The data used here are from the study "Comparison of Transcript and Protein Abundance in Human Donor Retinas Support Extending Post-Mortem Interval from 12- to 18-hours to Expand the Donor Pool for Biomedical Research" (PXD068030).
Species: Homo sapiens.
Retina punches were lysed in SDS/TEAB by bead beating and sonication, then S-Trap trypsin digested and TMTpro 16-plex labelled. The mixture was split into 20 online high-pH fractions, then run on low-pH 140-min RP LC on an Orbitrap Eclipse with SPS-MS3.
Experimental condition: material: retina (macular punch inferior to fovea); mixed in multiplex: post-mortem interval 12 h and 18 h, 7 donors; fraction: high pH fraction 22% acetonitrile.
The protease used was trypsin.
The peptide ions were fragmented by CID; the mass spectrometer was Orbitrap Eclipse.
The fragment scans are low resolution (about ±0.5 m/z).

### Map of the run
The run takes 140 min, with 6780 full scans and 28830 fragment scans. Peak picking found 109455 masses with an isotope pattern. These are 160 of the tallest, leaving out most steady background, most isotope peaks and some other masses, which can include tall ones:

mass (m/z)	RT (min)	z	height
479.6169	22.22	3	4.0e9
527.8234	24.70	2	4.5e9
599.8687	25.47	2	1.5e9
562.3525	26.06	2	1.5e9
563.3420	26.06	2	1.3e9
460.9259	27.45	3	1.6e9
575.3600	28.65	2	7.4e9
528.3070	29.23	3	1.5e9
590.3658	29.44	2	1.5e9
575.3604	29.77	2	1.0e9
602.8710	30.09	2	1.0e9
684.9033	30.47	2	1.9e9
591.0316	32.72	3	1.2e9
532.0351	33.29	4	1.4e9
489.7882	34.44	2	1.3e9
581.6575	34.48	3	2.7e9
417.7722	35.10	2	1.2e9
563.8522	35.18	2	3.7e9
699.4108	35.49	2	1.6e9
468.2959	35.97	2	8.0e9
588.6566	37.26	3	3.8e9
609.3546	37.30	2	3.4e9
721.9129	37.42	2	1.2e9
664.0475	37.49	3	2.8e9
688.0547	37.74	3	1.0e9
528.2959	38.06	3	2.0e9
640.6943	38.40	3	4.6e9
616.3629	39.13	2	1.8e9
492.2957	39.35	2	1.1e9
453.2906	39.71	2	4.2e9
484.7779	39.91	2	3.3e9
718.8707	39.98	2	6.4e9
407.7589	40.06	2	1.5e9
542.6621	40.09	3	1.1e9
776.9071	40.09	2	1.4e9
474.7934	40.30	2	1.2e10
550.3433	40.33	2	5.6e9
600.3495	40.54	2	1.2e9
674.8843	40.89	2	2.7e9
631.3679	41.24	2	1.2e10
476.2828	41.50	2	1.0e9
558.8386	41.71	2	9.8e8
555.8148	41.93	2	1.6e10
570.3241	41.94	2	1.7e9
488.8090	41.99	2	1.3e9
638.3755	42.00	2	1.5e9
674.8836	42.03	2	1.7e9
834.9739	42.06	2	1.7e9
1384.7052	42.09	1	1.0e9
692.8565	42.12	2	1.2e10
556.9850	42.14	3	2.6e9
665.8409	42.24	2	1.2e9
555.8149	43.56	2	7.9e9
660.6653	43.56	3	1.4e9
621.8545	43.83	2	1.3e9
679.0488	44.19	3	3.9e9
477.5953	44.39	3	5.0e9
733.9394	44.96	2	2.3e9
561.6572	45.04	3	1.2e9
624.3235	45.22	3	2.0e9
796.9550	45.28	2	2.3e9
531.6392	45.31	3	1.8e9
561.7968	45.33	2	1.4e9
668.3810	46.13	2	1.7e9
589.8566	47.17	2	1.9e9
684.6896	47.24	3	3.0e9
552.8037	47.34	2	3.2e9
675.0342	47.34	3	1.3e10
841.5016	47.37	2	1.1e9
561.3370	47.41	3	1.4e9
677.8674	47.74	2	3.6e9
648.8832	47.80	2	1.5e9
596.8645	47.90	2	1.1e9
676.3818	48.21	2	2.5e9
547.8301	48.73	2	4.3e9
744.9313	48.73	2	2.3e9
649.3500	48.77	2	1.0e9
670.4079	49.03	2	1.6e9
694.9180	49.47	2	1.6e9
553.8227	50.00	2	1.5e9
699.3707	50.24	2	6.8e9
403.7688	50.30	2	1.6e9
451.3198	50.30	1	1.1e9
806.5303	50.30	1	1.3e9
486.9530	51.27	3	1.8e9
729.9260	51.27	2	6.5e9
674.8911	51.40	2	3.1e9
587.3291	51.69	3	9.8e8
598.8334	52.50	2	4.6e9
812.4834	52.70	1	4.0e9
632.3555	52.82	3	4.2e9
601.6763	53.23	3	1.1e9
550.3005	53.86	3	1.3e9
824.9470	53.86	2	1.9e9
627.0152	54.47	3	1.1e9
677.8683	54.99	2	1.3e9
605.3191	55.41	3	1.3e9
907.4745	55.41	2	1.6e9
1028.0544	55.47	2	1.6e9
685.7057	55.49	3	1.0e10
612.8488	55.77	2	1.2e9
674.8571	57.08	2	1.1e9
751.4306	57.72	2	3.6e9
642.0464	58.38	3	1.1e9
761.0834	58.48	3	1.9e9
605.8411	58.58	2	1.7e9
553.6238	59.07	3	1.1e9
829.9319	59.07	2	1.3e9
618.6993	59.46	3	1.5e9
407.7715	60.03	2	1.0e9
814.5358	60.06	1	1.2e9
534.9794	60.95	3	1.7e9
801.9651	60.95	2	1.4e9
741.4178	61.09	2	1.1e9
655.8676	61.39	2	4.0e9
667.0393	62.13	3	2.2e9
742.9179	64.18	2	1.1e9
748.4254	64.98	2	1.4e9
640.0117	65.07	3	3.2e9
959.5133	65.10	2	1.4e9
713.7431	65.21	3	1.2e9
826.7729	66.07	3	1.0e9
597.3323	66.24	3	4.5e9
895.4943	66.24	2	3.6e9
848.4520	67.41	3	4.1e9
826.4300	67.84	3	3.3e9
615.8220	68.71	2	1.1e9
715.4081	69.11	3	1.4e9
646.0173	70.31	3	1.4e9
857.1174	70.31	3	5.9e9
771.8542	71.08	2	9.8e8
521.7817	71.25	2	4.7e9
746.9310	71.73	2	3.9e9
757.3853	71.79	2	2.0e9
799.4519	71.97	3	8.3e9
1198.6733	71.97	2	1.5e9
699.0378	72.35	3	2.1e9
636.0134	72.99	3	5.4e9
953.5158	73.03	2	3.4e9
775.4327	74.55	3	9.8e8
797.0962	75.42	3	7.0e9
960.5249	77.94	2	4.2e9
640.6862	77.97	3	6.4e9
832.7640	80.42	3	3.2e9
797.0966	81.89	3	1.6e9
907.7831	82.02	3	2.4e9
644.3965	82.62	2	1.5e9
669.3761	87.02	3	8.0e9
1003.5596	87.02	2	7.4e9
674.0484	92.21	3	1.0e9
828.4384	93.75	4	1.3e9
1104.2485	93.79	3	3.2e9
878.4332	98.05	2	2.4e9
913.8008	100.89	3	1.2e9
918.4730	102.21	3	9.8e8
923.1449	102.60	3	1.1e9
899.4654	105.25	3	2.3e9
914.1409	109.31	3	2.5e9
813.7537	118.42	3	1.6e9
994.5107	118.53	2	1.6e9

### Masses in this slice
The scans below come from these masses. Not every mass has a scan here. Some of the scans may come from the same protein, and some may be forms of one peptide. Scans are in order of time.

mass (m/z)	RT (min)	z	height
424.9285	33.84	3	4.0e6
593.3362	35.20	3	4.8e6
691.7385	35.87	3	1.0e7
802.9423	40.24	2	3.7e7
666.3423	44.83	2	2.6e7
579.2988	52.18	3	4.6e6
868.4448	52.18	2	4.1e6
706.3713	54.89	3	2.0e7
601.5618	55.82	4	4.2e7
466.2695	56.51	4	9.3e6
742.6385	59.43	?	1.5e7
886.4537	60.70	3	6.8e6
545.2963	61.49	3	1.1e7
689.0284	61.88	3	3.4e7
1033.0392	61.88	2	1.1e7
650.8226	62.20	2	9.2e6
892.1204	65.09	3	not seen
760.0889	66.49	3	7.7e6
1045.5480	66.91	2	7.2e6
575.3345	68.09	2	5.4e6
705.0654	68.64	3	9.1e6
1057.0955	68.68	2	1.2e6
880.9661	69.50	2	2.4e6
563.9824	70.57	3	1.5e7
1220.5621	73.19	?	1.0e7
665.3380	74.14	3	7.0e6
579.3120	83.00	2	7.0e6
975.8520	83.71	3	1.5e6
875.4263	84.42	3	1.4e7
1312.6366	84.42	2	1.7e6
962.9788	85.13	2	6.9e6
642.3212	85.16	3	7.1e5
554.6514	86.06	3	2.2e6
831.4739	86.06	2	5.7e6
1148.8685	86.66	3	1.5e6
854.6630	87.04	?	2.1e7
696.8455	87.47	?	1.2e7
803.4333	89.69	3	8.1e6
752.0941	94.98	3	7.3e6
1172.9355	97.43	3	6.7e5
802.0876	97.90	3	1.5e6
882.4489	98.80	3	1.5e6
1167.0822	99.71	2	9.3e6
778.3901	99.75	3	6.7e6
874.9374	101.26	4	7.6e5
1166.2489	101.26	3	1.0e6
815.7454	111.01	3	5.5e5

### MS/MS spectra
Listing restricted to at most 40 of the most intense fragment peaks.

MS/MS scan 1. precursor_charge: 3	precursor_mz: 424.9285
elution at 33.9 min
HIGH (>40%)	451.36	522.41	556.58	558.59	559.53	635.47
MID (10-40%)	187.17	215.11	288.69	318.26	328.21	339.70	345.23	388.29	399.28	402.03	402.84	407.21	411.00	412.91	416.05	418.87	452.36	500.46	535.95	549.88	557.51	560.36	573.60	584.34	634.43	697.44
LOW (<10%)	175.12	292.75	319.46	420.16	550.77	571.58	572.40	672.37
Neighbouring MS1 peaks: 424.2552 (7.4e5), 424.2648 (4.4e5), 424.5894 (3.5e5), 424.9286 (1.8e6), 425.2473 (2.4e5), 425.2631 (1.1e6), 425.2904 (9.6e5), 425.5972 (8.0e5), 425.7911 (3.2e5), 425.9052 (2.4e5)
Assigned peaks: 175.12 is y1 +R | 388.29 is y3 +NV | 584.34 is y5 +PV | 292.75 is y5++ | 697.44 is y6 +L | 420.16 is b1 +[TMTpro]-D | 288.69 is b2++ +R | 345.23 is b3++ +L | 500.46 is b6++ +PVN | 549.88 is b7++ +V | 672.37 is b3-NH3
Proposed peptide: [TMTpro]-DRLPVNVR, 99%

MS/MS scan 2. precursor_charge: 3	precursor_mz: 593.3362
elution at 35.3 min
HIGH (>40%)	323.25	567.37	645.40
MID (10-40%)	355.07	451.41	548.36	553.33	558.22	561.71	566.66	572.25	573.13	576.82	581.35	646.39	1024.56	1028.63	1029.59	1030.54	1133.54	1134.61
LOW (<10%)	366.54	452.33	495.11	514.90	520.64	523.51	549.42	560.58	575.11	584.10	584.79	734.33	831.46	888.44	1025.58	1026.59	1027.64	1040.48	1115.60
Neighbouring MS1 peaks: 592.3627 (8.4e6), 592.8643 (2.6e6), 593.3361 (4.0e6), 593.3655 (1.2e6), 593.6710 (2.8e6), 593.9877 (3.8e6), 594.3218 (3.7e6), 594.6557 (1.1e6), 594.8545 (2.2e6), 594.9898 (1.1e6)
Assigned peaks: 451.41 is y1 +K[TMTpro] | 548.36 is y2 +P | 831.46 is b6 | 888.44 is b7 +G | 495.11 is b8++ +T | 514.90 is b9-H2O++ | 323.25 is y3++ or b4++ | 558.22 is b10-H2O++ or y9-H2O++ | 567.37 is y9++ or b10++ | 645.40 is y3 or b4 | 1133.54 is b10 or y9 | 549.42 is y2 M+1
Proposed peptide: [TMTpro]-GSPVGEGTGSPPK[TMTpro], 99%

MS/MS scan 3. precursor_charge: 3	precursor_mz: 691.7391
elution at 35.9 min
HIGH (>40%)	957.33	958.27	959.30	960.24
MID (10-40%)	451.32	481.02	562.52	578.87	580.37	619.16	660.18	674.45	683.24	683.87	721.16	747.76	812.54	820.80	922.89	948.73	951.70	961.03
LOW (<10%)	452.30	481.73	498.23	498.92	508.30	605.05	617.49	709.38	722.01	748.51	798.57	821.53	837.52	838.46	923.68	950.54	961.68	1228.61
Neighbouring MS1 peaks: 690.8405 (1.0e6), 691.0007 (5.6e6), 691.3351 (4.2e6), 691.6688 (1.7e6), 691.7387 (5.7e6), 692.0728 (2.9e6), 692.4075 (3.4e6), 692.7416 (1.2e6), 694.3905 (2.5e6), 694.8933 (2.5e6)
Assigned peaks: 451.32 is y1 +K[TMTpro] | 580.37 is y2 +E | 709.38 is y3 +E | 837.52 is y4 +Q | 950.54 is y5 +L | 820.80 is y8++ +K[TMTpro]EQ | 498.23 is b3++ +[TMTpro]-EK[TMTpro]E | 562.52 is b4++ +Q | 619.16 is b5++ +L | 683.24 is b6++ +Q | 747.76 is b7++ +E
Proposed peptide: [TMTpro]-EK[TMTpro]EQLQEEK[TMTpro], 99%

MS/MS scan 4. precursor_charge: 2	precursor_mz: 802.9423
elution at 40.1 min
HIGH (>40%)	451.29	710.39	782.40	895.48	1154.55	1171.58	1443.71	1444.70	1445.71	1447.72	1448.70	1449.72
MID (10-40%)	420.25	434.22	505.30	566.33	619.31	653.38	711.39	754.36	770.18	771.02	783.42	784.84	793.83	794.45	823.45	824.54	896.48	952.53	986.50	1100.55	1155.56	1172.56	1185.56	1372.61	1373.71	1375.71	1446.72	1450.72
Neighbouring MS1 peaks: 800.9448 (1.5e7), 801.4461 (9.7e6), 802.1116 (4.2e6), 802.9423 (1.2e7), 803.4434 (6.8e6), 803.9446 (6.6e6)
Assigned peaks: 451.29 is y1 +K[TMTpro] | 566.33 is y2 +D | 653.38 is y3 +S | 710.39 is y4 +G | 823.45 is y5 +I | 986.50 is y6 +Y | 1100.55 is y7 +N | 1171.58 is y8 +A | 434.22 is b1 +[TMTpro]-E | 505.30 is b2 +A | 619.31 is b3 +N | 782.40 is b4 +Y | 895.48 is b5 +I | 952.53 is b6 +G | 1154.55 is b8 +SD | 754.36 is a4 | 793.83 is precursor-H2O++ | 711.39 is y4 M+1 | 783.42 is b4 M+1 | 824.54 is y5 M+1 | 896.48 is b5 M+1 | 1155.56 is b8 M+1 | 1172.56 is y8 M+1
Proposed peptide: [TMTpro]-EANYIGSDK[TMTpro], 99%

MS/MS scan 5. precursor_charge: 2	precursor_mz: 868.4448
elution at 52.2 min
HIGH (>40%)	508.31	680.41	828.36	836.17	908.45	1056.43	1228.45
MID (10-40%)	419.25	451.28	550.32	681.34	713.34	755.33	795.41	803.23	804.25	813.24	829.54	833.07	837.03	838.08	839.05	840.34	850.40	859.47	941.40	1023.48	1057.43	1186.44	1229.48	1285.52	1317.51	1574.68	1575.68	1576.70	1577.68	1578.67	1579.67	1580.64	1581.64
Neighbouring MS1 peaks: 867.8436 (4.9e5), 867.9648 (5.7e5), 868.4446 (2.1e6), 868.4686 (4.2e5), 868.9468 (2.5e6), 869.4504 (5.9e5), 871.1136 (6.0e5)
Assigned peaks: 451.28 is y1 +K[TMTpro] | 508.31 is y2 +G | 680.41 is y4 +GD | 795.41 is y5 +D | 908.45 is y6 +L | 1023.48 is y7 +D | 1186.44 is y8 +Y | 1317.51 is y9 +M | 419.25 is b1 +[TMTpro]-N | 550.32 is b2 +M | 713.34 is b3 +Y | 828.36 is b4 +D | 941.40 is b5 +L | 1056.43 is b6 +D | 1228.45 is b8 +GD | 1285.52 is b9 +G | 859.47 is precursor-H2O++ | 681.34 is y4 M+1 | 829.54 is b4 M+1 | 1057.43 is b6 M+1 | 1229.48 is b8 M+1
Proposed peptide: [TMTpro]-NMYDLDGDGK[TMTpro], 99%

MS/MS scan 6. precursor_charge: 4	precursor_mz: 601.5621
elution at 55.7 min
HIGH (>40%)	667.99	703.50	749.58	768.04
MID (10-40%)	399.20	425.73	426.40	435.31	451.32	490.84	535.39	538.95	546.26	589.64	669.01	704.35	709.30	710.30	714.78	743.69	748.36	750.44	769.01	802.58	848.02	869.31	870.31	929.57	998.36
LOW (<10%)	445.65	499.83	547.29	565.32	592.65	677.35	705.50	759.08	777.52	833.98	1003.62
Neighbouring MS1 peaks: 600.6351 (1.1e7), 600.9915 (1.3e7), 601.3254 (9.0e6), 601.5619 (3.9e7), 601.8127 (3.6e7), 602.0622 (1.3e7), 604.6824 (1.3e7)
Assigned peaks: 399.20 is y3 +HSR | 546.26 is y4 +F | 709.30 is y5 +Y | 869.31 is y6 +C[Carbamidomethyl] | 435.31 is y6++ | 998.36 is y7 +E | 499.83 is y7++ | 535.39 is y8++ +A | 777.52 is y12++ | 833.98 is y13++ +L | 425.73 is b2++ +[TMTpro]-K[TMTpro]L | 538.95 is b4++ +PE | 667.99 is b6++ +EE | 703.50 is b7++ +A | 768.04 is b8++ +E | 848.02 is b9++ +C[Carbamidomethyl] | 490.84 is y7-H2O++ | 759.08 is b8-H2O++ | 929.57 is b10++ or b3-H2O | 547.29 is y4 M+1 | 710.30 is y5 M+1 | 870.31 is y6 M+1
Proposed peptide: [TMTpro]-K[TMTpro]LPEEEAEC[Carbamidomethyl]YFHSR, 99%

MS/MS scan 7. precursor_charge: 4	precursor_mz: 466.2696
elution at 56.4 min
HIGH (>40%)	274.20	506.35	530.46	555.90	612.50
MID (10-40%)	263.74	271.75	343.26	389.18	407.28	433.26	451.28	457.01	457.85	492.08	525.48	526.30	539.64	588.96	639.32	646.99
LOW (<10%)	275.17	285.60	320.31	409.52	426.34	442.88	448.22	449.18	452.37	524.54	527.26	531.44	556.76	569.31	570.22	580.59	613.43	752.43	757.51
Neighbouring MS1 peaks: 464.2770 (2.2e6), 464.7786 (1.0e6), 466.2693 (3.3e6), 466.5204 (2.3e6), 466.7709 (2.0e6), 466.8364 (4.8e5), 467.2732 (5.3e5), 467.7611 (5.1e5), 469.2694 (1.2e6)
Assigned peaks: 274.20 is y2 +VR | 389.18 is y3 +D | 526.30 is y4 +H | 263.74 is y4++ | 639.32 is y5 +L | 320.31 is y5++ | 752.43 is y6 +L | 426.34 is y7++ +V | 525.48 is y9++ +VV | 646.99 is y11++ +DQ | 433.26 is b2 +[TMTpro]-AG | 285.60 is b3++ +H | 343.26 is b4++ +D | 407.28 is b5++ +Q | 457.01 is b6++ +V | 506.35 is b7++ +V | 555.90 is b8++ +V | 612.50 is b9++ +L | 492.08 is b11+++ +LH | 530.46 is b12+++ +D | 527.26 is y4 M+1
Proposed peptide: [TMTpro]-AGHDQVVVLLHDVR, 99%

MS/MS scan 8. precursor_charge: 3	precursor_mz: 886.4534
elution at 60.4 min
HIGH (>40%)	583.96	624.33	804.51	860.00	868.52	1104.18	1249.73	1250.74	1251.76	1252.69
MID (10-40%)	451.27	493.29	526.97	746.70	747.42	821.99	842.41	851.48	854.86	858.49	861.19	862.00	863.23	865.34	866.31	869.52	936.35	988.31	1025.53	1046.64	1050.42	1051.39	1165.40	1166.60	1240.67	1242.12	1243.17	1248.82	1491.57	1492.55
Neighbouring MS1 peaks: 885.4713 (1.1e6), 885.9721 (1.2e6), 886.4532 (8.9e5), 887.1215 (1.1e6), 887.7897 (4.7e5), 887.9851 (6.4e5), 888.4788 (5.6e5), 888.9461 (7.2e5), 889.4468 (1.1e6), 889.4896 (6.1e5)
Assigned peaks: 451.27 is y3 +FER | 865.34 is y7 | 936.35 is y8 +A | 1050.42 is y9 +N | 1165.40 is y10 +N[Deamidated] | 1491.57 is y13 +PTQ | 526.97 is b3++ +[TMTpro]-K[TMTpro]WE | 1166.60 is b4 +N | 583.96 is b4++ | 747.42 is b7++ +PTQ | 804.51 is b8++ +N[Deamidated] | 1046.64 is b13++ | 1104.18 is b14++ +D | 1242.12 is b16++ +FE | 1492.55 is y13 M+1
Proposed peptide: [TMTpro]-K[TMTpro]WENPTQN[Deamidated]NAGLEDFER, 75% or [TMTpro]-K[TMTpro]WENPTQ[Deamidated]NNAGLEDFER, 10% or [TMTpro]-K[TMTpro]WENPTQNN[Deamidated]AGLEDFER, 10%

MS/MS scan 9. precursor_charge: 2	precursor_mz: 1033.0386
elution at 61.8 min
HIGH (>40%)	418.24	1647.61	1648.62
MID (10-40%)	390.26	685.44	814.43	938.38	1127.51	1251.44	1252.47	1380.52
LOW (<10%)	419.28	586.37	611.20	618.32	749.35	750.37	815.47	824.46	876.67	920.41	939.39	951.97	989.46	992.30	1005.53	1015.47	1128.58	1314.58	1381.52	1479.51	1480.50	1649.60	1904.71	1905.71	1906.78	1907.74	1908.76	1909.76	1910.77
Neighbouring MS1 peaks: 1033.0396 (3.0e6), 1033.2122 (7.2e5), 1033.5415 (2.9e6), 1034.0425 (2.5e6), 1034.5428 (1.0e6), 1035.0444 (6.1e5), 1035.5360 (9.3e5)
Assigned peaks: 611.20 is y4 | 938.38 is y7 +QAQ | 1251.44 is y10 +PTD | 1380.52 is y11 +E | 1479.51 is y12 +V | 1647.61 is y14 +PA | 824.46 is y14++ | 418.24 is b1 +[TMTpro]-L | 586.37 is b3 +PA | 685.44 is b4 +V | 814.43 is b5 +E | 1127.51 is b8 +PTD | 920.41 is y7-H2O | 390.26 is a1 | 419.28 is b1 M+1 | 815.47 is b5 M+1 | 939.39 is y7 M+1 | 1128.58 is b8 M+1 | 1252.47 is y10 M+1 | 1381.52 is y11 M+1 | 1480.50 is y12 M+1 | 1648.62 is y14 M+1
Proposed peptide: [TMTpro]-LPAVEPTDQAQYLC[Carbamidomethyl]R, 90%

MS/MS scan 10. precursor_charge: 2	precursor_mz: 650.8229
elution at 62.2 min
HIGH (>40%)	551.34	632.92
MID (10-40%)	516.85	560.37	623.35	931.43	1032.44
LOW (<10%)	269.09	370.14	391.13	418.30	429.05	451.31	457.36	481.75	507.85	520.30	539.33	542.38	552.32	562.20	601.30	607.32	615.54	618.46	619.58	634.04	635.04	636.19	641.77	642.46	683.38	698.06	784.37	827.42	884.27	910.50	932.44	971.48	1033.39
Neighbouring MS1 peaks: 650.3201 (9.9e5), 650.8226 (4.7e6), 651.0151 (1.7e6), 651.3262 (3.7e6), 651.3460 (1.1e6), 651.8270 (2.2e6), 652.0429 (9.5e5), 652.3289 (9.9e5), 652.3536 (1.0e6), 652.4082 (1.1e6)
Assigned peaks: 269.09 is y2 +SY | 370.14 is y3 +T | 520.30 is b3 +[TMTpro]-ASG | 683.38 is b4 +Y | 784.37 is b5 +T | 931.43 is b6 +F | 1032.44 is b7 +T | 641.77 is precursor-H2O++ | 932.44 is b6 M+1 | 1033.39 is b7 M+1
Proposed peptide: [TMTpro]-ASGYTFTSY, 99%

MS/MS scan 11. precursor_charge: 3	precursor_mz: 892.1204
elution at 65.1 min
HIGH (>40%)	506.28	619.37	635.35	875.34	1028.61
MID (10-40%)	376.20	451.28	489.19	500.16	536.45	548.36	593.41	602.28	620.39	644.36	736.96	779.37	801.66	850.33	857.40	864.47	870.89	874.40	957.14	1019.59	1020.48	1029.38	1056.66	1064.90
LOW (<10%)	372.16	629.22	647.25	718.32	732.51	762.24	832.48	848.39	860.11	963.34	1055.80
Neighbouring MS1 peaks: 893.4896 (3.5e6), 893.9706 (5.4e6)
Assigned peaks: 451.28 is y1 +K[TMTpro] | 619.37 is y3 +PA | 732.51 is y4 +L | 536.45 is y8++ | 736.96 is y12++ | 801.66 is y13++ +E | 957.14 is y16++ +PTL | 762.24 is b8 | 1028.61 is b21++ | 1019.59 is b21-H2O++ | 620.39 is y3 M+1
Proposed peptide: C[Carbamidomethyl]SATGSPTPTLEWTGGPGGQLPAK[TMTpro], 90%

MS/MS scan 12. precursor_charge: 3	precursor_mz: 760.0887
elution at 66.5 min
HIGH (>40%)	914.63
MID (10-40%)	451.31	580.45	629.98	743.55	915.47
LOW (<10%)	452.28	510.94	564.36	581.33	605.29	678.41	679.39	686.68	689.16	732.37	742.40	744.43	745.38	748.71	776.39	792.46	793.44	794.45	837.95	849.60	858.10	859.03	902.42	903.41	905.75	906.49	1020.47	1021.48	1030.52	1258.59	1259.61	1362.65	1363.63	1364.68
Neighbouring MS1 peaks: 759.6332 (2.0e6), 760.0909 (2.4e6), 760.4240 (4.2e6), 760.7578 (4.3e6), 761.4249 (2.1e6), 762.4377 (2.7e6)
Assigned peaks: 451.31 is y1 +K[TMTpro] | 564.36 is y2 +I | 678.41 is y3 +N | 793.44 is y4 +N[Deamidated] | 906.49 is y5 +L | 1020.47 is y6 +N | 510.94 is y6++ | 605.29 is b3 +[TMTpro]-AND | 902.42 is b6 +PSL | 1030.52 is b7 +Q | 580.45 is b8++ +E | 1258.59 is b9 +V | 629.98 is b9++ | 743.55 is b11++ +NL | 858.10 is b13++ +N[Deamidated]N | 914.63 is b14++ +I | 776.39 is y4-NH3 | 452.28 is y1 M+1 | 679.39 is y3 M+1 | 794.45 is y4 M+1 | 903.41 is b6 M+1 | 1021.48 is y6 M+1 | 1259.61 is b9 M+1
Proposed peptide: [TMTpro]-ANDPSLQEVNLN[Deamidated]NIK[TMTpro], 70% or [TMTpro]-ANDPSLQEVNLNN[Deamidated]IK[TMTpro], 30%

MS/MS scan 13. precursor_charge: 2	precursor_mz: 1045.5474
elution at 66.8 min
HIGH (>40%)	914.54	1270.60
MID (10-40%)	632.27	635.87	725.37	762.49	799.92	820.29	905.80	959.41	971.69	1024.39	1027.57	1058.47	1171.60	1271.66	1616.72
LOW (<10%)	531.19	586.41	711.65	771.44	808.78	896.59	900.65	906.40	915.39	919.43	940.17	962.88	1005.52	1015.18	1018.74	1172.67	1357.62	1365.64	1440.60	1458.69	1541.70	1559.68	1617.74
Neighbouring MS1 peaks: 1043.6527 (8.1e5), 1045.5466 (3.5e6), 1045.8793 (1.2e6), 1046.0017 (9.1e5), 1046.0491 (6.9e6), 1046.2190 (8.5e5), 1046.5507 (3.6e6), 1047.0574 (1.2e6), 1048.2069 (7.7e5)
Assigned peaks: 531.19 is y5 | 632.27 is y6 +T | 820.29 is y8 +ST | 919.43 is y9 +V | 1365.64 is y13 | 725.37 is b3 +[TMTpro]-EYQ | 959.41 is b5 +PH | 1058.47 is b6 +V | 1171.60 is b7 +I | 1270.60 is b8 +V | 635.87 is b8++ | 1357.62 is b9 +S | 1458.69 is b10 +T | 1559.68 is b11 +T | 1616.72 is b12 +G | 808.78 is b12++ | 914.54 is b14++ +PN | 962.88 is b15++ +P | 1440.60 is b10-H2O | 1541.70 is b11-H2O | 771.44 is b11-H2O++ | 1172.67 is b7 M+1 | 1271.66 is b8 M+1 | 1617.74 is b12 M+1
Proposed peptide: [TMTpro]-EYQPHVIVSTTGPNPF, 99%

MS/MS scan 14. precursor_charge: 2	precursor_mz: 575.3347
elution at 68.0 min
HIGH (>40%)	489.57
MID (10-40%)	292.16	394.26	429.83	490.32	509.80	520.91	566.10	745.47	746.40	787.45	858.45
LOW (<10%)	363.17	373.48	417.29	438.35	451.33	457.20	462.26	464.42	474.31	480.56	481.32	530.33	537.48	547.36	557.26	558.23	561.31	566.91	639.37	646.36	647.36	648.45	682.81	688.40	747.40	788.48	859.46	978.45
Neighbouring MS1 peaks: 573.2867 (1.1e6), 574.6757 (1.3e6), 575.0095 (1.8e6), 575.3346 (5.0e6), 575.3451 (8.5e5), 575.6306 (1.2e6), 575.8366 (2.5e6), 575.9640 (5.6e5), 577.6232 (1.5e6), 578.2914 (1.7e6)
Assigned peaks: 292.16 is y2 +C[Carbamidomethyl]L | 363.17 is y3 +A | 462.26 is y4 +V | 688.40 is b4 | 787.45 is b5 +V | 858.45 is b6 +A | 566.10 is precursor-H2O++ | 859.46 is b6 M+1
Proposed peptide: [TMTpro]-GVQVVAC[Carbamidomethyl]L, 90%

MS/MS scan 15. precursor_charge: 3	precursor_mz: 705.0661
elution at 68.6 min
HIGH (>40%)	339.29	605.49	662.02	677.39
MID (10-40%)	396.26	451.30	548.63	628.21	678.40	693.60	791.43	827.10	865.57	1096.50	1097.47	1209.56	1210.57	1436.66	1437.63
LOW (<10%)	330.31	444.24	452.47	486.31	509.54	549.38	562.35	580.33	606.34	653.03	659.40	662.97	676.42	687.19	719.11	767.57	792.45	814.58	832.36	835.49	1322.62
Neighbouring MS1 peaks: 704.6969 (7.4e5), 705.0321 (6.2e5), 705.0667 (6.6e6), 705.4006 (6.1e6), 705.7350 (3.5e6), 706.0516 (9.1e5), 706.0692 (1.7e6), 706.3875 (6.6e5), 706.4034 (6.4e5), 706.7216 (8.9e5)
Assigned peaks: 451.30 is y1 +K[TMTpro] | 580.33 is y2 +E | 677.39 is y3 +P | 339.29 is y3++ | 791.43 is y4 +N | 396.26 is y4++ | 509.54 is y6++ +LL | 835.49 is y13++ | 444.24 is b5 | 1096.50 is b12 | 548.63 is b12++ | 1209.56 is b13 +L | 605.49 is b13++ | 1322.62 is b14 +L | 662.02 is b14++ | 1436.66 is b15 +N | 719.11 is b15++ | 767.57 is b16++ +P | 832.36 is b17++ +E | 562.35 is y2-H2O | 659.40 is y3-H2O | 653.03 is b14-H2O++ | 452.47 is y1 M+1 | 678.40 is y3 M+1 | 792.45 is y4 M+1 | 1097.47 is b12 M+1 | 1210.57 is b13 M+1 | 1437.63 is b15 M+1
Proposed peptide: TLASAGGPDNLVLLNPEK[TMTpro], 90%

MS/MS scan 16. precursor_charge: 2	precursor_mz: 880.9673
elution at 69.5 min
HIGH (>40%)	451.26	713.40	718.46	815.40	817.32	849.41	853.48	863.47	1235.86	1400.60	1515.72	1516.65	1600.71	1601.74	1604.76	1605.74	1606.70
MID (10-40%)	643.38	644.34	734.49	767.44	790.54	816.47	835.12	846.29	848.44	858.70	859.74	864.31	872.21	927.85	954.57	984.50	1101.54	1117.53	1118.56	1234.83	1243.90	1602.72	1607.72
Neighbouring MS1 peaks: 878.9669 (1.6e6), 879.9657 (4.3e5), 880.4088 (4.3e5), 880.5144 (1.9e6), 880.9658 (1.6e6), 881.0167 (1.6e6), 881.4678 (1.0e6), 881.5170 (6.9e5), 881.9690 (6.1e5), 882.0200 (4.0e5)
Assigned peaks: 1117.53 is y10 | 644.34 is b5 | 1101.54 is b9 | 1400.60 is b12 +VIS | 1515.72 is b13 +N[Deamidated] | 872.21 is precursor-H2O++
Proposed peptide: [TMTpro]-GPGGAWAAEVISN[Deamidated]AR, 30% or other, 70%

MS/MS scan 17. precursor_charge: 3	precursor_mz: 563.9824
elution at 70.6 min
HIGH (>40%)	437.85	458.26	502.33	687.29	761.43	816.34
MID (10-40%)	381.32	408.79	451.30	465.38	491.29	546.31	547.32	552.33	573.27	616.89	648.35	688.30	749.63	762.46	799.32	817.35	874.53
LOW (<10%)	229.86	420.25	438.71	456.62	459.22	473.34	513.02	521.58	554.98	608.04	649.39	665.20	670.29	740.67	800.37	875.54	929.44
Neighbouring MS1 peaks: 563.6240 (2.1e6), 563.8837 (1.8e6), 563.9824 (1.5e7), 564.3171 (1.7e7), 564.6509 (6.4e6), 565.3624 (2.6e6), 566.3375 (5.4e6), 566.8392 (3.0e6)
Assigned peaks: 458.26 is y4 | 573.27 is y5 +D | 687.29 is y6 +N | 816.34 is y7 +E | 408.79 is y7++ | 929.44 is y8 +L | 465.38 is y8++ | 648.35 is b3 +[TMTpro]-LTE | 761.43 is b4 +L | 381.32 is b4++ | 874.53 is b5 +L | 437.85 is b5++ | 502.33 is b6++ +E | 616.89 is b8++ +ND | 670.29 is y6-NH3 | 799.32 is y7-NH3 | 608.04 is b8-H2O++ | 749.63 is b11-H2O++ | 491.29 is a2 | 459.22 is y4 M+1 | 649.39 is b3 M+1 | 688.30 is y6 M+1 | 762.46 is b4 M+1 | 800.37 is y7-NH3 M+1 | 817.35 is y7 M+1 | 875.54 is b5 M+1
Proposed peptide: [TMTpro]-LTELLENDPSVR, 99%

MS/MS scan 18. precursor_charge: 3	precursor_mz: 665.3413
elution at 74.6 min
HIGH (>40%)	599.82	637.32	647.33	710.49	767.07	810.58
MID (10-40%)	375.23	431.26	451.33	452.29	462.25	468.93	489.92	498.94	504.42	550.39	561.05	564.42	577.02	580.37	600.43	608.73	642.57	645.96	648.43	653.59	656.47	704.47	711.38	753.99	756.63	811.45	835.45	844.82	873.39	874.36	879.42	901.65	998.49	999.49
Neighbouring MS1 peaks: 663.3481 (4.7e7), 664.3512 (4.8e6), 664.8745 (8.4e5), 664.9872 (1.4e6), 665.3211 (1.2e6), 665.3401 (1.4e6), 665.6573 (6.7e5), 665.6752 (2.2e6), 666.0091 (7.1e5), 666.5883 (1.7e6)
Assigned peaks: 375.23 is y3 +SLR | 462.25 is y4 +S | 704.47 is y6 +EL | 835.45 is y7 +M | 998.49 is y8 +Y | 599.82 is y10++ +TV | 498.94 is b7++ | 645.96 is b9++ +YM | 710.49 is b10++ +E | 767.07 is b11++ +L | 810.58 is b12++ +S | 879.42 is b6-H2O | 489.92 is b7-H2O++ | 901.65 is b14-H2O++ | 580.37 is a3 or b8++ | 999.49 is y8 M+1
Proposed peptide: [TMTpro]-DTSTSTVYMELSSLR, 99%

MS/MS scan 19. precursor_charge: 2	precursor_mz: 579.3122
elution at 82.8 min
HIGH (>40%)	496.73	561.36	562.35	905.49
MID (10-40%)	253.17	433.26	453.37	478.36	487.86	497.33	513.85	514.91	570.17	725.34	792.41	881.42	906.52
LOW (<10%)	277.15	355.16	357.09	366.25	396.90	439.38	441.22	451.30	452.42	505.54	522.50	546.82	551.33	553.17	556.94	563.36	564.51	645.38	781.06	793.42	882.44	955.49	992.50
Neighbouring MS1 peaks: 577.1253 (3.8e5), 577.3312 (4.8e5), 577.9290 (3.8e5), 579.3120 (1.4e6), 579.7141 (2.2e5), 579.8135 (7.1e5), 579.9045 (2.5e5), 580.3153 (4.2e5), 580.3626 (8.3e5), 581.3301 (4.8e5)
Assigned peaks: 253.17 is y2 +SF | 366.25 is y3 +I | 725.34 is y6 +PDF | 433.26 is b1 +[TMTpro]-Q | 645.38 is b3 +PD | 792.41 is b4 +F | 905.49 is b5 +I | 992.50 is b6 +S | 570.17 is precursor-H2O++ | 793.42 is b4 M+1 | 906.52 is b5 M+1
Proposed peptide: [TMTpro]-QPDFISF, 99%

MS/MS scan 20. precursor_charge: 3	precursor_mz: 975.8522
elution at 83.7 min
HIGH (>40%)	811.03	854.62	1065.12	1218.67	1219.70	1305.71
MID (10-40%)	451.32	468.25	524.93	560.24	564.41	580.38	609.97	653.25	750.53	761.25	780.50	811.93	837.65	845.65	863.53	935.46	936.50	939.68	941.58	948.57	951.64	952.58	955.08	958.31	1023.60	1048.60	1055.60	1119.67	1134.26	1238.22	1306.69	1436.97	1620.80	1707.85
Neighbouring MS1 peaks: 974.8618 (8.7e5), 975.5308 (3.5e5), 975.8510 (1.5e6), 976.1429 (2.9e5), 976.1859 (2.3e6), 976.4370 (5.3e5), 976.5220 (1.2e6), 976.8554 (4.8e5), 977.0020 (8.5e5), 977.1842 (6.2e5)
Assigned peaks: 451.32 is y1 +K[TMTpro] | 564.41 is y2 +L | 750.53 is y4 +DA | 837.65 is y5 +S | 952.58 is y6 +N[Deamidated] | 1023.60 is y7 +A | 1620.80 is y13 | 811.03 is y13++ | 1707.85 is y14 +S | 854.62 is y14++ | 939.68 is y16++ +AV | 935.46 is b5 | 1048.60 is b6 +L | 524.93 is b6++ | 1218.67 is b8 +AV | 609.97 is b8++ | 1305.71 is b9 +S | 1238.22 is b21++ | 845.65 is y14-H2O++ | 1119.67 is b7 or y8-NH3 | 936.50 is b5 M+1 | 1219.70 is b8 M+1 | 1306.69 is b9 M+1
Proposed peptide: [TMTpro]-EN[Deamidated]C[Carbamidomethyl]LILAVSPANSDLAN[Deamidated]SDALK[TMTpro], 80% or [TMTpro]-EN[Deamidated]C[Carbamidomethyl]LILAVSPAN[Deamidated]SDLANSDALK[TMTpro], 10%

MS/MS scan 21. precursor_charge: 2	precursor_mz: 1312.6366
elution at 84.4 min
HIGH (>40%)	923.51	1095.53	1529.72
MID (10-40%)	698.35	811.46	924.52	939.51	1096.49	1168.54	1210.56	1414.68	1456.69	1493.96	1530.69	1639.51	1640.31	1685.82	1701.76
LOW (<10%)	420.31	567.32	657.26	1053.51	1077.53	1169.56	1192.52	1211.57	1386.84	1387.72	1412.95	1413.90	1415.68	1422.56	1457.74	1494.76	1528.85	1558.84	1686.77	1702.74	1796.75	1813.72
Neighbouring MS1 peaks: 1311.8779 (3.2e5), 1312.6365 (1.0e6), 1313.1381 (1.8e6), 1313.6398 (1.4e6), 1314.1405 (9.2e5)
Assigned peaks: 923.51 is y9 | 1095.53 is y11 +GD | 1210.56 is y12 +N[Deamidated] | 1456.69 is y14 +FV | 1685.82 is y17 +GGD | 1813.72 is y18 +Q | 420.31 is b1 +[TMTpro]-D | 567.32 is b2 +F | 698.35 is b3 +M | 811.46 is b4 +I | 939.51 is b5 +Q | 1053.51 is b7 +GG | 1168.54 is b8 +D | 1414.68 is b10 +FV | 1529.72 is b11 +N[Deamidated] | 1701.76 is b13 +GD | 1077.53 is y11-H2O | 1192.52 is y12-H2O | 1796.75 is y18-NH3 | 1386.84 is a10 | 1558.84 is a12 | 924.52 is y9 M+1 | 1096.49 is y11 M+1 | 1169.56 is b8 M+1 | 1211.57 is y12 M+1 | 1415.68 is b10 M+1 | 1457.74 is y14 M+1 | 1530.69 is b11 M+1 | 1686.77 is y17 M+1 | 1702.74 is b13 M+1
Proposed peptide: [TMTpro]-DFMIQGGDFVN[Deamidated]GDGTGVASIYR, 90%

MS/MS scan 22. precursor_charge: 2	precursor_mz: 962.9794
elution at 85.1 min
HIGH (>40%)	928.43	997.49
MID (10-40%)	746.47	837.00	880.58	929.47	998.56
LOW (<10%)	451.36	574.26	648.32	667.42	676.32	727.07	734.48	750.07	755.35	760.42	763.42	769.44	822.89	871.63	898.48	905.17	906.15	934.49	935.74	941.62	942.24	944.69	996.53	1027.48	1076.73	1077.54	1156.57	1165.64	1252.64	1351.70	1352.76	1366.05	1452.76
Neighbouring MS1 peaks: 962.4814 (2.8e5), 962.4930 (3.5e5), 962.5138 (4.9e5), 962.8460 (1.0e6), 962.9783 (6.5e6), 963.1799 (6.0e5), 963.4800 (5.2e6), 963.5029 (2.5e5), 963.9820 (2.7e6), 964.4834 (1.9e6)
Assigned peaks: 574.26 is y5 | 760.42 is y7 +SV | 928.43 is y9 +PA | 1027.48 is y10 +V | 1156.57 is y11 +E | 769.44 is b4 | 898.48 is b5 +E | 997.49 is b6 +V | 1165.64 is b8 +PA | 1252.64 is b9 +S | 1351.70 is b10 +V | 1452.76 is b11 +T | 880.58 is b5-H2O | 1077.54 is b7-NH3 | 929.47 is y9 M+1 | 998.56 is b6 M+1
Proposed peptide: [TMTpro]-YSDVEVPASVTGYSF, 99%

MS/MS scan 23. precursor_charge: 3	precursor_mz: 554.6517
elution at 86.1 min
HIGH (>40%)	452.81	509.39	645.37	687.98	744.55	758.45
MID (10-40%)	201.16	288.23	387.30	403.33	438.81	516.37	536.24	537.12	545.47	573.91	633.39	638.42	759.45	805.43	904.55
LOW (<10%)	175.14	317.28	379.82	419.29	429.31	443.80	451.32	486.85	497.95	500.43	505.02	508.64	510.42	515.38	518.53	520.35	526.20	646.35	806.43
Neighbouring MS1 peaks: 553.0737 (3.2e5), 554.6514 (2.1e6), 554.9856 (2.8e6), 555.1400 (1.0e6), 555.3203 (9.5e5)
Assigned peaks: 175.14 is y1 +R | 288.23 is y2 +I | 387.30 is y3 +V | 516.37 is y4 +E | 645.37 is y5 +E | 758.45 is y6 +L | 379.82 is y6++ | 429.31 is y7++ +V | 486.85 is y8++ +D | 515.38 is y9++ +G | 520.35 is b3 +[TMTpro]-SAG | 633.39 is b4 +I | 317.28 is b4++ | 805.43 is b6 +GD | 403.33 is b6++ | 904.55 is b7 +V | 452.81 is b7++ | 509.39 is b8++ +L | 573.91 is b9++ +E | 638.42 is b10++ +E | 687.98 is b11++ +V | 744.55 is b12++ +I | 443.80 is b7-H2O++ | 500.43 is b8-H2O++ | 646.35 is y5 M+1 | 759.45 is y6 M+1 | 806.43 is b6 M+1
Proposed peptide: [TMTpro]-SAGIGDVLEEVIR, 99%

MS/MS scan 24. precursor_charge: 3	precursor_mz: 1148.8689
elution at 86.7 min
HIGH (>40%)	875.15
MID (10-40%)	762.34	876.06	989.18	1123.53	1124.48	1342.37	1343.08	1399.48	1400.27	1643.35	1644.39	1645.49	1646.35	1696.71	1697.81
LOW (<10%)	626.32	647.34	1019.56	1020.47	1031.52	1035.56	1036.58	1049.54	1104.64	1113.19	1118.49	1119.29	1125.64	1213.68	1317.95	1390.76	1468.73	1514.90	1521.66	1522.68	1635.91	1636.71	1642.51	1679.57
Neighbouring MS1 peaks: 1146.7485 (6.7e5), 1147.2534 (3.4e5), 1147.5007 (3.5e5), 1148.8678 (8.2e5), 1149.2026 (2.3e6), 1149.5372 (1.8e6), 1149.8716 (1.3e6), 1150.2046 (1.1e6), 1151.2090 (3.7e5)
Assigned peaks: 1123.53 is y9 | 1521.66 is y12 +PWD | 875.15 is y14++ +AR | 989.18 is y16++ +LD | 1213.68 is y20++ | 1342.37 is y22++ +WA | 647.34 is b3 +[TMTpro]-LND | 762.34 is b4 +D | 1019.56 is b6 +WA | 1468.73 is b10 | 1696.71 is b12 +LD | 1635.91 is b25++ | 1399.48 is b21++ or y23++ | 1020.47 is b6 M+1 | 1124.48 is y9 M+1 | 1522.68 is y12 M+1 | 1697.81 is b12 M+1
Proposed peptide: [TMTpro]-LNDDWAYGNDLDARPWDFQAEEC[Carbamidomethyl]ALR, 90%

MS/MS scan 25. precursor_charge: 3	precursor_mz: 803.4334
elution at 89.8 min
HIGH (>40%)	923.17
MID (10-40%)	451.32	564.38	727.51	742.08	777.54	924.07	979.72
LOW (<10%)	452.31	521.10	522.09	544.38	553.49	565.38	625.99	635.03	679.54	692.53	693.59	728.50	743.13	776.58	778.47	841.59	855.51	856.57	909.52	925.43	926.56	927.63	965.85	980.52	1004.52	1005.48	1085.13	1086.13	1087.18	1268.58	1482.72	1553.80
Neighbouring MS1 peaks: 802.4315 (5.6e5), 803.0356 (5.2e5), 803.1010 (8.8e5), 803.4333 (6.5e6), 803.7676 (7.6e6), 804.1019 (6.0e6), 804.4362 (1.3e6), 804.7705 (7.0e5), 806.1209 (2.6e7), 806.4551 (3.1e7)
Assigned peaks: 451.32 is y1 +K[TMTpro] | 564.38 is y2 +I | 727.51 is y3 +Y | 855.51 is y4 +Q | 926.56 is y5 +A | 1004.52 is b6 | 553.49 is b7++ +T | 1268.58 is b8 +Y | 635.03 is b8++ | 692.53 is b9++ +D | 1482.72 is b10 +V | 742.08 is b10++ | 1553.80 is b11 +A | 777.54 is b11++ | 841.59 is b12++ +Q | 923.17 is b13++ +Y | 979.72 is b14++ +I | 544.38 is b7-H2O++ | 625.99 is b8-H2O++ | 452.31 is y1 M+1 | 565.38 is y2 M+1 | 728.50 is y3 M+1 | 856.57 is y4 M+1 | 1005.48 is b6 M+1
Proposed peptide: [TMTpro]-DQVEEVTYDVAQYIK[TMTpro], 99%

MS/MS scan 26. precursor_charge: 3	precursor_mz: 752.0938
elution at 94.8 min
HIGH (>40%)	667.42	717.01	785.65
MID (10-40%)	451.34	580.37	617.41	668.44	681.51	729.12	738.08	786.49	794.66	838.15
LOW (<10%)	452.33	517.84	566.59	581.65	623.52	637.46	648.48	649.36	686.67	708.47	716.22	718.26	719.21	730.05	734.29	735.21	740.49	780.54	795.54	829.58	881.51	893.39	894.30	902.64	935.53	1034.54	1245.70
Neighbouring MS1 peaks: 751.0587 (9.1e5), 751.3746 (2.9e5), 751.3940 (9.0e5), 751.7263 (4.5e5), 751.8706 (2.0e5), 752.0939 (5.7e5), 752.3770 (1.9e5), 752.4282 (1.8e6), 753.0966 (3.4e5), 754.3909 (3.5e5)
Assigned peaks: 451.34 is y1 +K[TMTpro] | 580.37 is y2 +E | 667.42 is y3 +S | 780.54 is y4 +I | 881.51 is y5 +T | 1245.70 is b8 | 623.52 is b8++ | 738.08 is b10++ +QT | 794.66 is b11++ +I | 838.15 is b12++ +S | 649.36 is y3-H2O | 729.12 is b10-H2O++ | 785.65 is b11-H2O++ | 452.33 is y1 M+1 | 668.44 is y3 M+1
Proposed peptide: [TMTpro]-ILELEDDIQTISEK[TMTpro], 99%

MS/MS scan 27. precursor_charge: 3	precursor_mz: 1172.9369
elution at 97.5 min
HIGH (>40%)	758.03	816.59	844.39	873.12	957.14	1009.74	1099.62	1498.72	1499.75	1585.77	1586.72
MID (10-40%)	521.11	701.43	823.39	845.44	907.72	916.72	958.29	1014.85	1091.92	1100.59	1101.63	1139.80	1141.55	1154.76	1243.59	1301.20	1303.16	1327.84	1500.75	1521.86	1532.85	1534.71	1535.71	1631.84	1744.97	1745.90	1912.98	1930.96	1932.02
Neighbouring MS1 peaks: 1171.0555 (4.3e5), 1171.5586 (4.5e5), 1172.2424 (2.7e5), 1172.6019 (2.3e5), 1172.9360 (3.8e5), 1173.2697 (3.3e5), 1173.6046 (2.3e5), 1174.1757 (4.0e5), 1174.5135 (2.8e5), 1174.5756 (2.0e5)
Assigned peaks: 844.39 is y8 | 1099.62 is y11 +PSA | 1243.59 is y13 +GS | 1498.72 is y16 +PSA | 1585.77 is y17 +S | 1912.98 is b16-NH3 | 701.43 is b4-H2O or y15++ | 845.44 is y8 M+1 | 1100.59 is y11 M+1 | 1499.75 is y16 M+1 | 1586.72 is y17 M+1
Proposed peptide: [TMTpro]-AN[Deamidated]NNIDALEASIVISVSPSAGSPSAPGSSMPIR picked at isotope +2, 15% or [TMTpro]-ANN[Deamidated]NIDALEASIVISVSPSAGSPSAPGSSMPIR picked at isotope +2, 15% or [TMTpro]-ANNNIDALEASIVISVSPSAGSPSAPGSSMPIR picked at isotope +3, 15% or [TMTpro]-ANNN[Deamidated]IDALEASIVISVSPSAGSPSAPGSSMPIR picked at isotope +2, 15% or other, 40%

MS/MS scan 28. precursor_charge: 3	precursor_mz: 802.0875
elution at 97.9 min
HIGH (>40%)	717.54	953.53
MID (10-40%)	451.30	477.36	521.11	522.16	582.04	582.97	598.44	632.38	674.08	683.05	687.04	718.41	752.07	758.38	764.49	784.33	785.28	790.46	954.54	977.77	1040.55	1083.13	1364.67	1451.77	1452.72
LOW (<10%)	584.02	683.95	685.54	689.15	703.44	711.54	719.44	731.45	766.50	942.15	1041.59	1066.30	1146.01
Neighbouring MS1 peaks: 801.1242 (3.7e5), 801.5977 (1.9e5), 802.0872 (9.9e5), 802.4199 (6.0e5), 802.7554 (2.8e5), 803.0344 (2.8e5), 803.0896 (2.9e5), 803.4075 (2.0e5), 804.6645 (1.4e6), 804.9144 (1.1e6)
Assigned peaks: 451.30 is y1 +K[TMTpro] | 598.44 is y2 +F | 953.53 is y5 +PEE | 477.36 is y5++ | 1040.55 is y6 +S | 521.11 is y6++ | 685.54 is y9++ +DLT | 632.38 is b8++ | 1364.67 is b9 +T | 683.05 is b9++ | 1451.77 is b10 +S | 977.77 is b14++ | 674.08 is b9-H2O++ | 717.54 is b10-H2O++ | 954.54 is y5 M+1 | 1041.59 is y6 M+1 | 1452.72 is b10 M+1
Proposed peptide: [TMTpro]-MLEDLEDLTSPEEFK[TMTpro], 90%

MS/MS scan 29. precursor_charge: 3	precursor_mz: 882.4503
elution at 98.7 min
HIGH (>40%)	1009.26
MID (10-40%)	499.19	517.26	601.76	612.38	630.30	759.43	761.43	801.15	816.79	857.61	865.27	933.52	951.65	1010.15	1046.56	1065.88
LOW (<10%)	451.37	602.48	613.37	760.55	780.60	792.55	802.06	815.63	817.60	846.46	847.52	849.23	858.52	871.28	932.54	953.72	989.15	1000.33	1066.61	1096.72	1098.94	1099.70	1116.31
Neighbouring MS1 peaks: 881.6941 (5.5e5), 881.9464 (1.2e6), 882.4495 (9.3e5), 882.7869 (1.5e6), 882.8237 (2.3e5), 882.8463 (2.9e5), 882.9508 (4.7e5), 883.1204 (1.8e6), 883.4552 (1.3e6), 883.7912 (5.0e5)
Assigned peaks: none made
Proposed peptide: none found

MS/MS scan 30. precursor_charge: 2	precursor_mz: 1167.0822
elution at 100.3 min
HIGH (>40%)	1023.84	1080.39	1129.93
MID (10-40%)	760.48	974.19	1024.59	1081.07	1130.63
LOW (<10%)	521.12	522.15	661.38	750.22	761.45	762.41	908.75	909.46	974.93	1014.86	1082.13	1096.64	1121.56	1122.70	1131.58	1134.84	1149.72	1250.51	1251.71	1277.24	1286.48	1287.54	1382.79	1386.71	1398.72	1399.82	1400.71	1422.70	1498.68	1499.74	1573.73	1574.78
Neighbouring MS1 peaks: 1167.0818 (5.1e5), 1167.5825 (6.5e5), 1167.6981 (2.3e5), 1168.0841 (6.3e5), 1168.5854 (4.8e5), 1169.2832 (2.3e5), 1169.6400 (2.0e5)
Assigned peaks: 1573.73 is y14 | 661.38 is b3 +[TMTpro]-NLE | 760.48 is b4 +V | 1121.56 is b7 +PTY | 1250.51 is b8 +E | 1498.68 is b10 +FT | 761.45 is b4 M+1 | 1122.70 is b7 M+1 | 1251.71 is b8 M+1 | 1499.74 is b10 M+1
Proposed peptide: [TMTpro]-NLEVPTYEFTSDDMVIVG, 90%

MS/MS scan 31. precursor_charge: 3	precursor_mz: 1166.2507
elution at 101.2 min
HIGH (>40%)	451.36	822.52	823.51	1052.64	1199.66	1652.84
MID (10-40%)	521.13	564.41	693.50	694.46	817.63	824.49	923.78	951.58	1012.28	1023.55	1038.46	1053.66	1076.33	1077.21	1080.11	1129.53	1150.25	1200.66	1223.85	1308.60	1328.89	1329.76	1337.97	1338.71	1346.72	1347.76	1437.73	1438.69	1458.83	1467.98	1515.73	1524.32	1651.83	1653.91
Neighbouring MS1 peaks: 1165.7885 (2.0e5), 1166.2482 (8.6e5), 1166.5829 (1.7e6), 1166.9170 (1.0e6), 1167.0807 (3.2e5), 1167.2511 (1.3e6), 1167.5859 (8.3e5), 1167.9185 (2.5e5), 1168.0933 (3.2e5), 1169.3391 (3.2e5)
Assigned peaks: 451.36 is y1 +K[TMTpro] | 564.41 is y2 +L | 693.50 is y3 +E | 822.52 is y4 +E | 951.58 is y5 +E | 1052.64 is y6 +T | 1199.66 is y7 +F | 1346.72 is y8 +F | 923.78 is y12++ | 1458.83 is y21++ | 694.46 is b3 +[TMTpro]-EFL | 823.51 is b4 +E | 1308.60 is b8 | 1437.73 is b9 +E | 1651.83 is b11 +TL | 1012.28 is b14++ +DQQ | 1076.33 is b15++ +Q | 817.63 is b11-H2O++ | 1337.97 is y19++ or b19++ | 824.49 is b4 M+1 | 1053.66 is y6 M+1 | 1200.66 is y7 M+1 | 1347.76 is y8 M+1 | 1438.69 is b9 M+1
Proposed peptide: [TMTpro]-EFLEPDSWETLDQQQFFTEEELK[TMTpro], 99%

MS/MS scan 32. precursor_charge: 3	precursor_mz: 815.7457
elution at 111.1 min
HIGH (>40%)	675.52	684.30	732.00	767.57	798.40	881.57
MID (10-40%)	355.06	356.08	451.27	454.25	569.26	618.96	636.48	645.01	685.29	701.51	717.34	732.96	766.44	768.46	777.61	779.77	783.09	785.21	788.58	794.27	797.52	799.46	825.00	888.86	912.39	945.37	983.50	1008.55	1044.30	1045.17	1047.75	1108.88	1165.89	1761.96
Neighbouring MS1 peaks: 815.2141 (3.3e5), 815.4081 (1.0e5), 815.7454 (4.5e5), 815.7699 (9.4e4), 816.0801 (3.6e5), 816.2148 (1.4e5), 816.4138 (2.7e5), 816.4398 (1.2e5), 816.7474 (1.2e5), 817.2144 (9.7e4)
Assigned peaks: 684.30 is y6 | 797.52 is y7 +L | 912.39 is y8 +D | 983.50 is y9 +A | 1008.55 is b6 | 618.96 is b8++ +PM | 732.00 is b10++ +LL | 767.57 is b11++ +A | 825.00 is b12++ +D | 1761.96 is b13 +L | 881.57 is b13++ | 1044.30 is b16++ +PDL | 1165.89 is b18++ +QD | 454.25 is y4-H2O | 569.26 is y5-H2O | 788.58 is b4-H2O | 675.52 is b3 or b9++ | 685.29 is y6 M+1
Proposed peptide: [TMTpro]-EIQMDSPMLLADLPDLQDP, 90%

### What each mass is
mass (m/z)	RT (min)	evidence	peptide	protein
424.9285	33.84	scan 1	[TMTpro]-DRLPVNVR	AARSD1
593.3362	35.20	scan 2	[TMTpro]-GSPVGEGTGSPPK[TMTpro]	ADD1
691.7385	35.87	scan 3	[TMTpro]-EK[TMTpro]EQLQEEK[TMTpro]	CALCOCO1
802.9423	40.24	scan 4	[TMTpro]-EANYIGSDK[TMTpro]	SAA2 (or a close relative)
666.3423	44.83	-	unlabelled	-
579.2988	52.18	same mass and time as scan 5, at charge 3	[TMTpro]-NMYDLDGDGK[TMTpro]	VSNL1
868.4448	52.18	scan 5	[TMTpro]-NMYDLDGDGK[TMTpro]	VSNL1
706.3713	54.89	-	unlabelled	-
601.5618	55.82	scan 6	[TMTpro]-K[TMTpro]LPEEEAEC[Carbamidomethyl]YFHSR	PNPO
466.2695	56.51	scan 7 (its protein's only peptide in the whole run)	[TMTpro]-AGHDQVVVLLHDVR	CYBC1 (rests on one peptide)
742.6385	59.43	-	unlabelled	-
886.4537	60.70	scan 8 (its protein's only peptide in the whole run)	[TMTpro]-K[TMTpro]WENPTQN[Deamidated]NAGLEDFER (site uncertain)	PRKACB (rests on one peptide)
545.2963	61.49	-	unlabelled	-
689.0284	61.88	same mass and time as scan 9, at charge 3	[TMTpro]-LPAVEPTDQAQYLC[Carbamidomethyl]R	HSPG2
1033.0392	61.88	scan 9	[TMTpro]-LPAVEPTDQAQYLC[Carbamidomethyl]R	HSPG2
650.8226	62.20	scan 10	[TMTpro]-ASGYTFTSY	IGHV1-46 (or a close relative)
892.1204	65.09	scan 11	C[Carbamidomethyl]SATGSPTPTLEWTGGPGGQLPAK[TMTpro]	HSPG2
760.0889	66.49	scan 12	[TMTpro]-ANDPSLQEVNLN[Deamidated]NIK[TMTpro] (site uncertain)	TMOD2
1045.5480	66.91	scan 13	[TMTpro]-EYQPHVIVSTTGPNPF	ADD1
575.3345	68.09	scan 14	[TMTpro]-GVQVVAC[Carbamidomethyl]L	PRDX5
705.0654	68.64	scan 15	TLASAGGPDNLVLLNPEK[TMTpro]	ADD1
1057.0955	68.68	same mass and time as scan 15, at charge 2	TLASAGGPDNLVLLNPEK[TMTpro]	ADD1
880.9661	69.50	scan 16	[TMTpro]-GPGGAWAAEVISN[Deamidated]AR (only a guess)	SAA2, if the peptide is right
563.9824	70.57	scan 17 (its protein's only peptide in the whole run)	[TMTpro]-LTELLENDPSVR	SLC30A9 (rests on one peptide)
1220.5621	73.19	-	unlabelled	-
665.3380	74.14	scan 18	[TMTpro]-DTSTSTVYMELSSLR	IGHV1-46
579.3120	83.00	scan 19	[TMTpro]-QPDFISF	HSPG2
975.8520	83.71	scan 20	[TMTpro]-EN[Deamidated]C[Carbamidomethyl]LILAVSPANSDLAN[Deamidated]SDALK[TMTpro] (site uncertain)	DNM1
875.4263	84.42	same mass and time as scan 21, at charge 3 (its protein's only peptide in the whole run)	[TMTpro]-DFMIQGGDFVN[Deamidated]GDGTGVASIYR	PPIH (rests on one peptide)
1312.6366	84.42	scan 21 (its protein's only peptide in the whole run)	[TMTpro]-DFMIQGGDFVN[Deamidated]GDGTGVASIYR	PPIH (rests on one peptide)
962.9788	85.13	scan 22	[TMTpro]-YSDVEVPASVTGYSF	ADD1
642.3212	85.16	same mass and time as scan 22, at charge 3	[TMTpro]-YSDVEVPASVTGYSF	ADD1
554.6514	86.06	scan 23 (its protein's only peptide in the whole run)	[TMTpro]-SAGIGDVLEEVIR	NT5C3A (rests on one peptide)
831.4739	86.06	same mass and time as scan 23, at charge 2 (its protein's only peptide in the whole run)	[TMTpro]-SAGIGDVLEEVIR	NT5C3A (rests on one peptide)
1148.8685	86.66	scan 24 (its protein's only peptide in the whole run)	[TMTpro]-LNDDWAYGNDLDARPWDFQAEEC[Carbamidomethyl]ALR	STRIP1 (rests on one peptide)
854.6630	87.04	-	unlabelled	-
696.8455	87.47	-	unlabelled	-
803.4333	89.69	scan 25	[TMTpro]-DQVEEVTYDVAQYIK[TMTpro]	RASSF2
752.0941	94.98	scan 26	[TMTpro]-ILELEDDIQTISEK[TMTpro]	CALCOCO1
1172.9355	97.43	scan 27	[TMTpro]-AN[Deamidated]NNIDALEASIVISVSPSAGSPSAPGSSMPIR picked at isotope +2 (only a guess)	HSPG2, if the peptide is right
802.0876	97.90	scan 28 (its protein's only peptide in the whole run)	[TMTpro]-MLEDLEDLTSPEEFK[TMTpro]	SUFU (rests on one peptide)
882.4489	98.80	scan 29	unlabelled	-
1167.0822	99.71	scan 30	[TMTpro]-NLEVPTYEFTSDDMVIVG	UQCRFS1P1 (or a close relative)
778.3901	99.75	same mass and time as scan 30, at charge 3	[TMTpro]-NLEVPTYEFTSDDMVIVG	UQCRFS1P1 (or a close relative)
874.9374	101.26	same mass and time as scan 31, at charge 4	[TMTpro]-EFLEPDSWETLDQQQFFTEEELK[TMTpro]	NUCB2
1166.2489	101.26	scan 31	[TMTpro]-EFLEPDSWETLDQQQFFTEEELK[TMTpro]	NUCB2
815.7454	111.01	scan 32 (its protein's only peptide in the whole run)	[TMTpro]-EIQMDSPMLLADLPDLQDP	MAPK7 (rests on one peptide)

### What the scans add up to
- Scans 2, 13, 15 and 22: 4 peptides of Alpha-adducin (ADD1, P35611). These scans cover residues 331-348, 357-369, 407-421 and 549-564 of its 737 residues.
- Scans 3 and 26: 2 peptides of Calcium-binding and coiled-coil domain-containing protein 1 (CALCOCO1, Q9P1Z2). These scans cover residues 230-243 and 485-493 of its 691 residues.
- Scans 9, 11 and 19: 3 peptides of Basement membrane-specific heparan sulfate proteoglycan core protein (HSPG2, P98160). These scans cover residues 1887-1910, 1920-1934 and 3720-3726 of its 4391 residues. Scan 27 may belong here too.
- Scans 10 and 18: 2 peptides of Immunoglobulin heavy variable 1-46 (IGHV1-46, P01743). These scans cover residues 43-51 and 92-106 of its 117 residues. 1 of the peptides could also come from a close relative.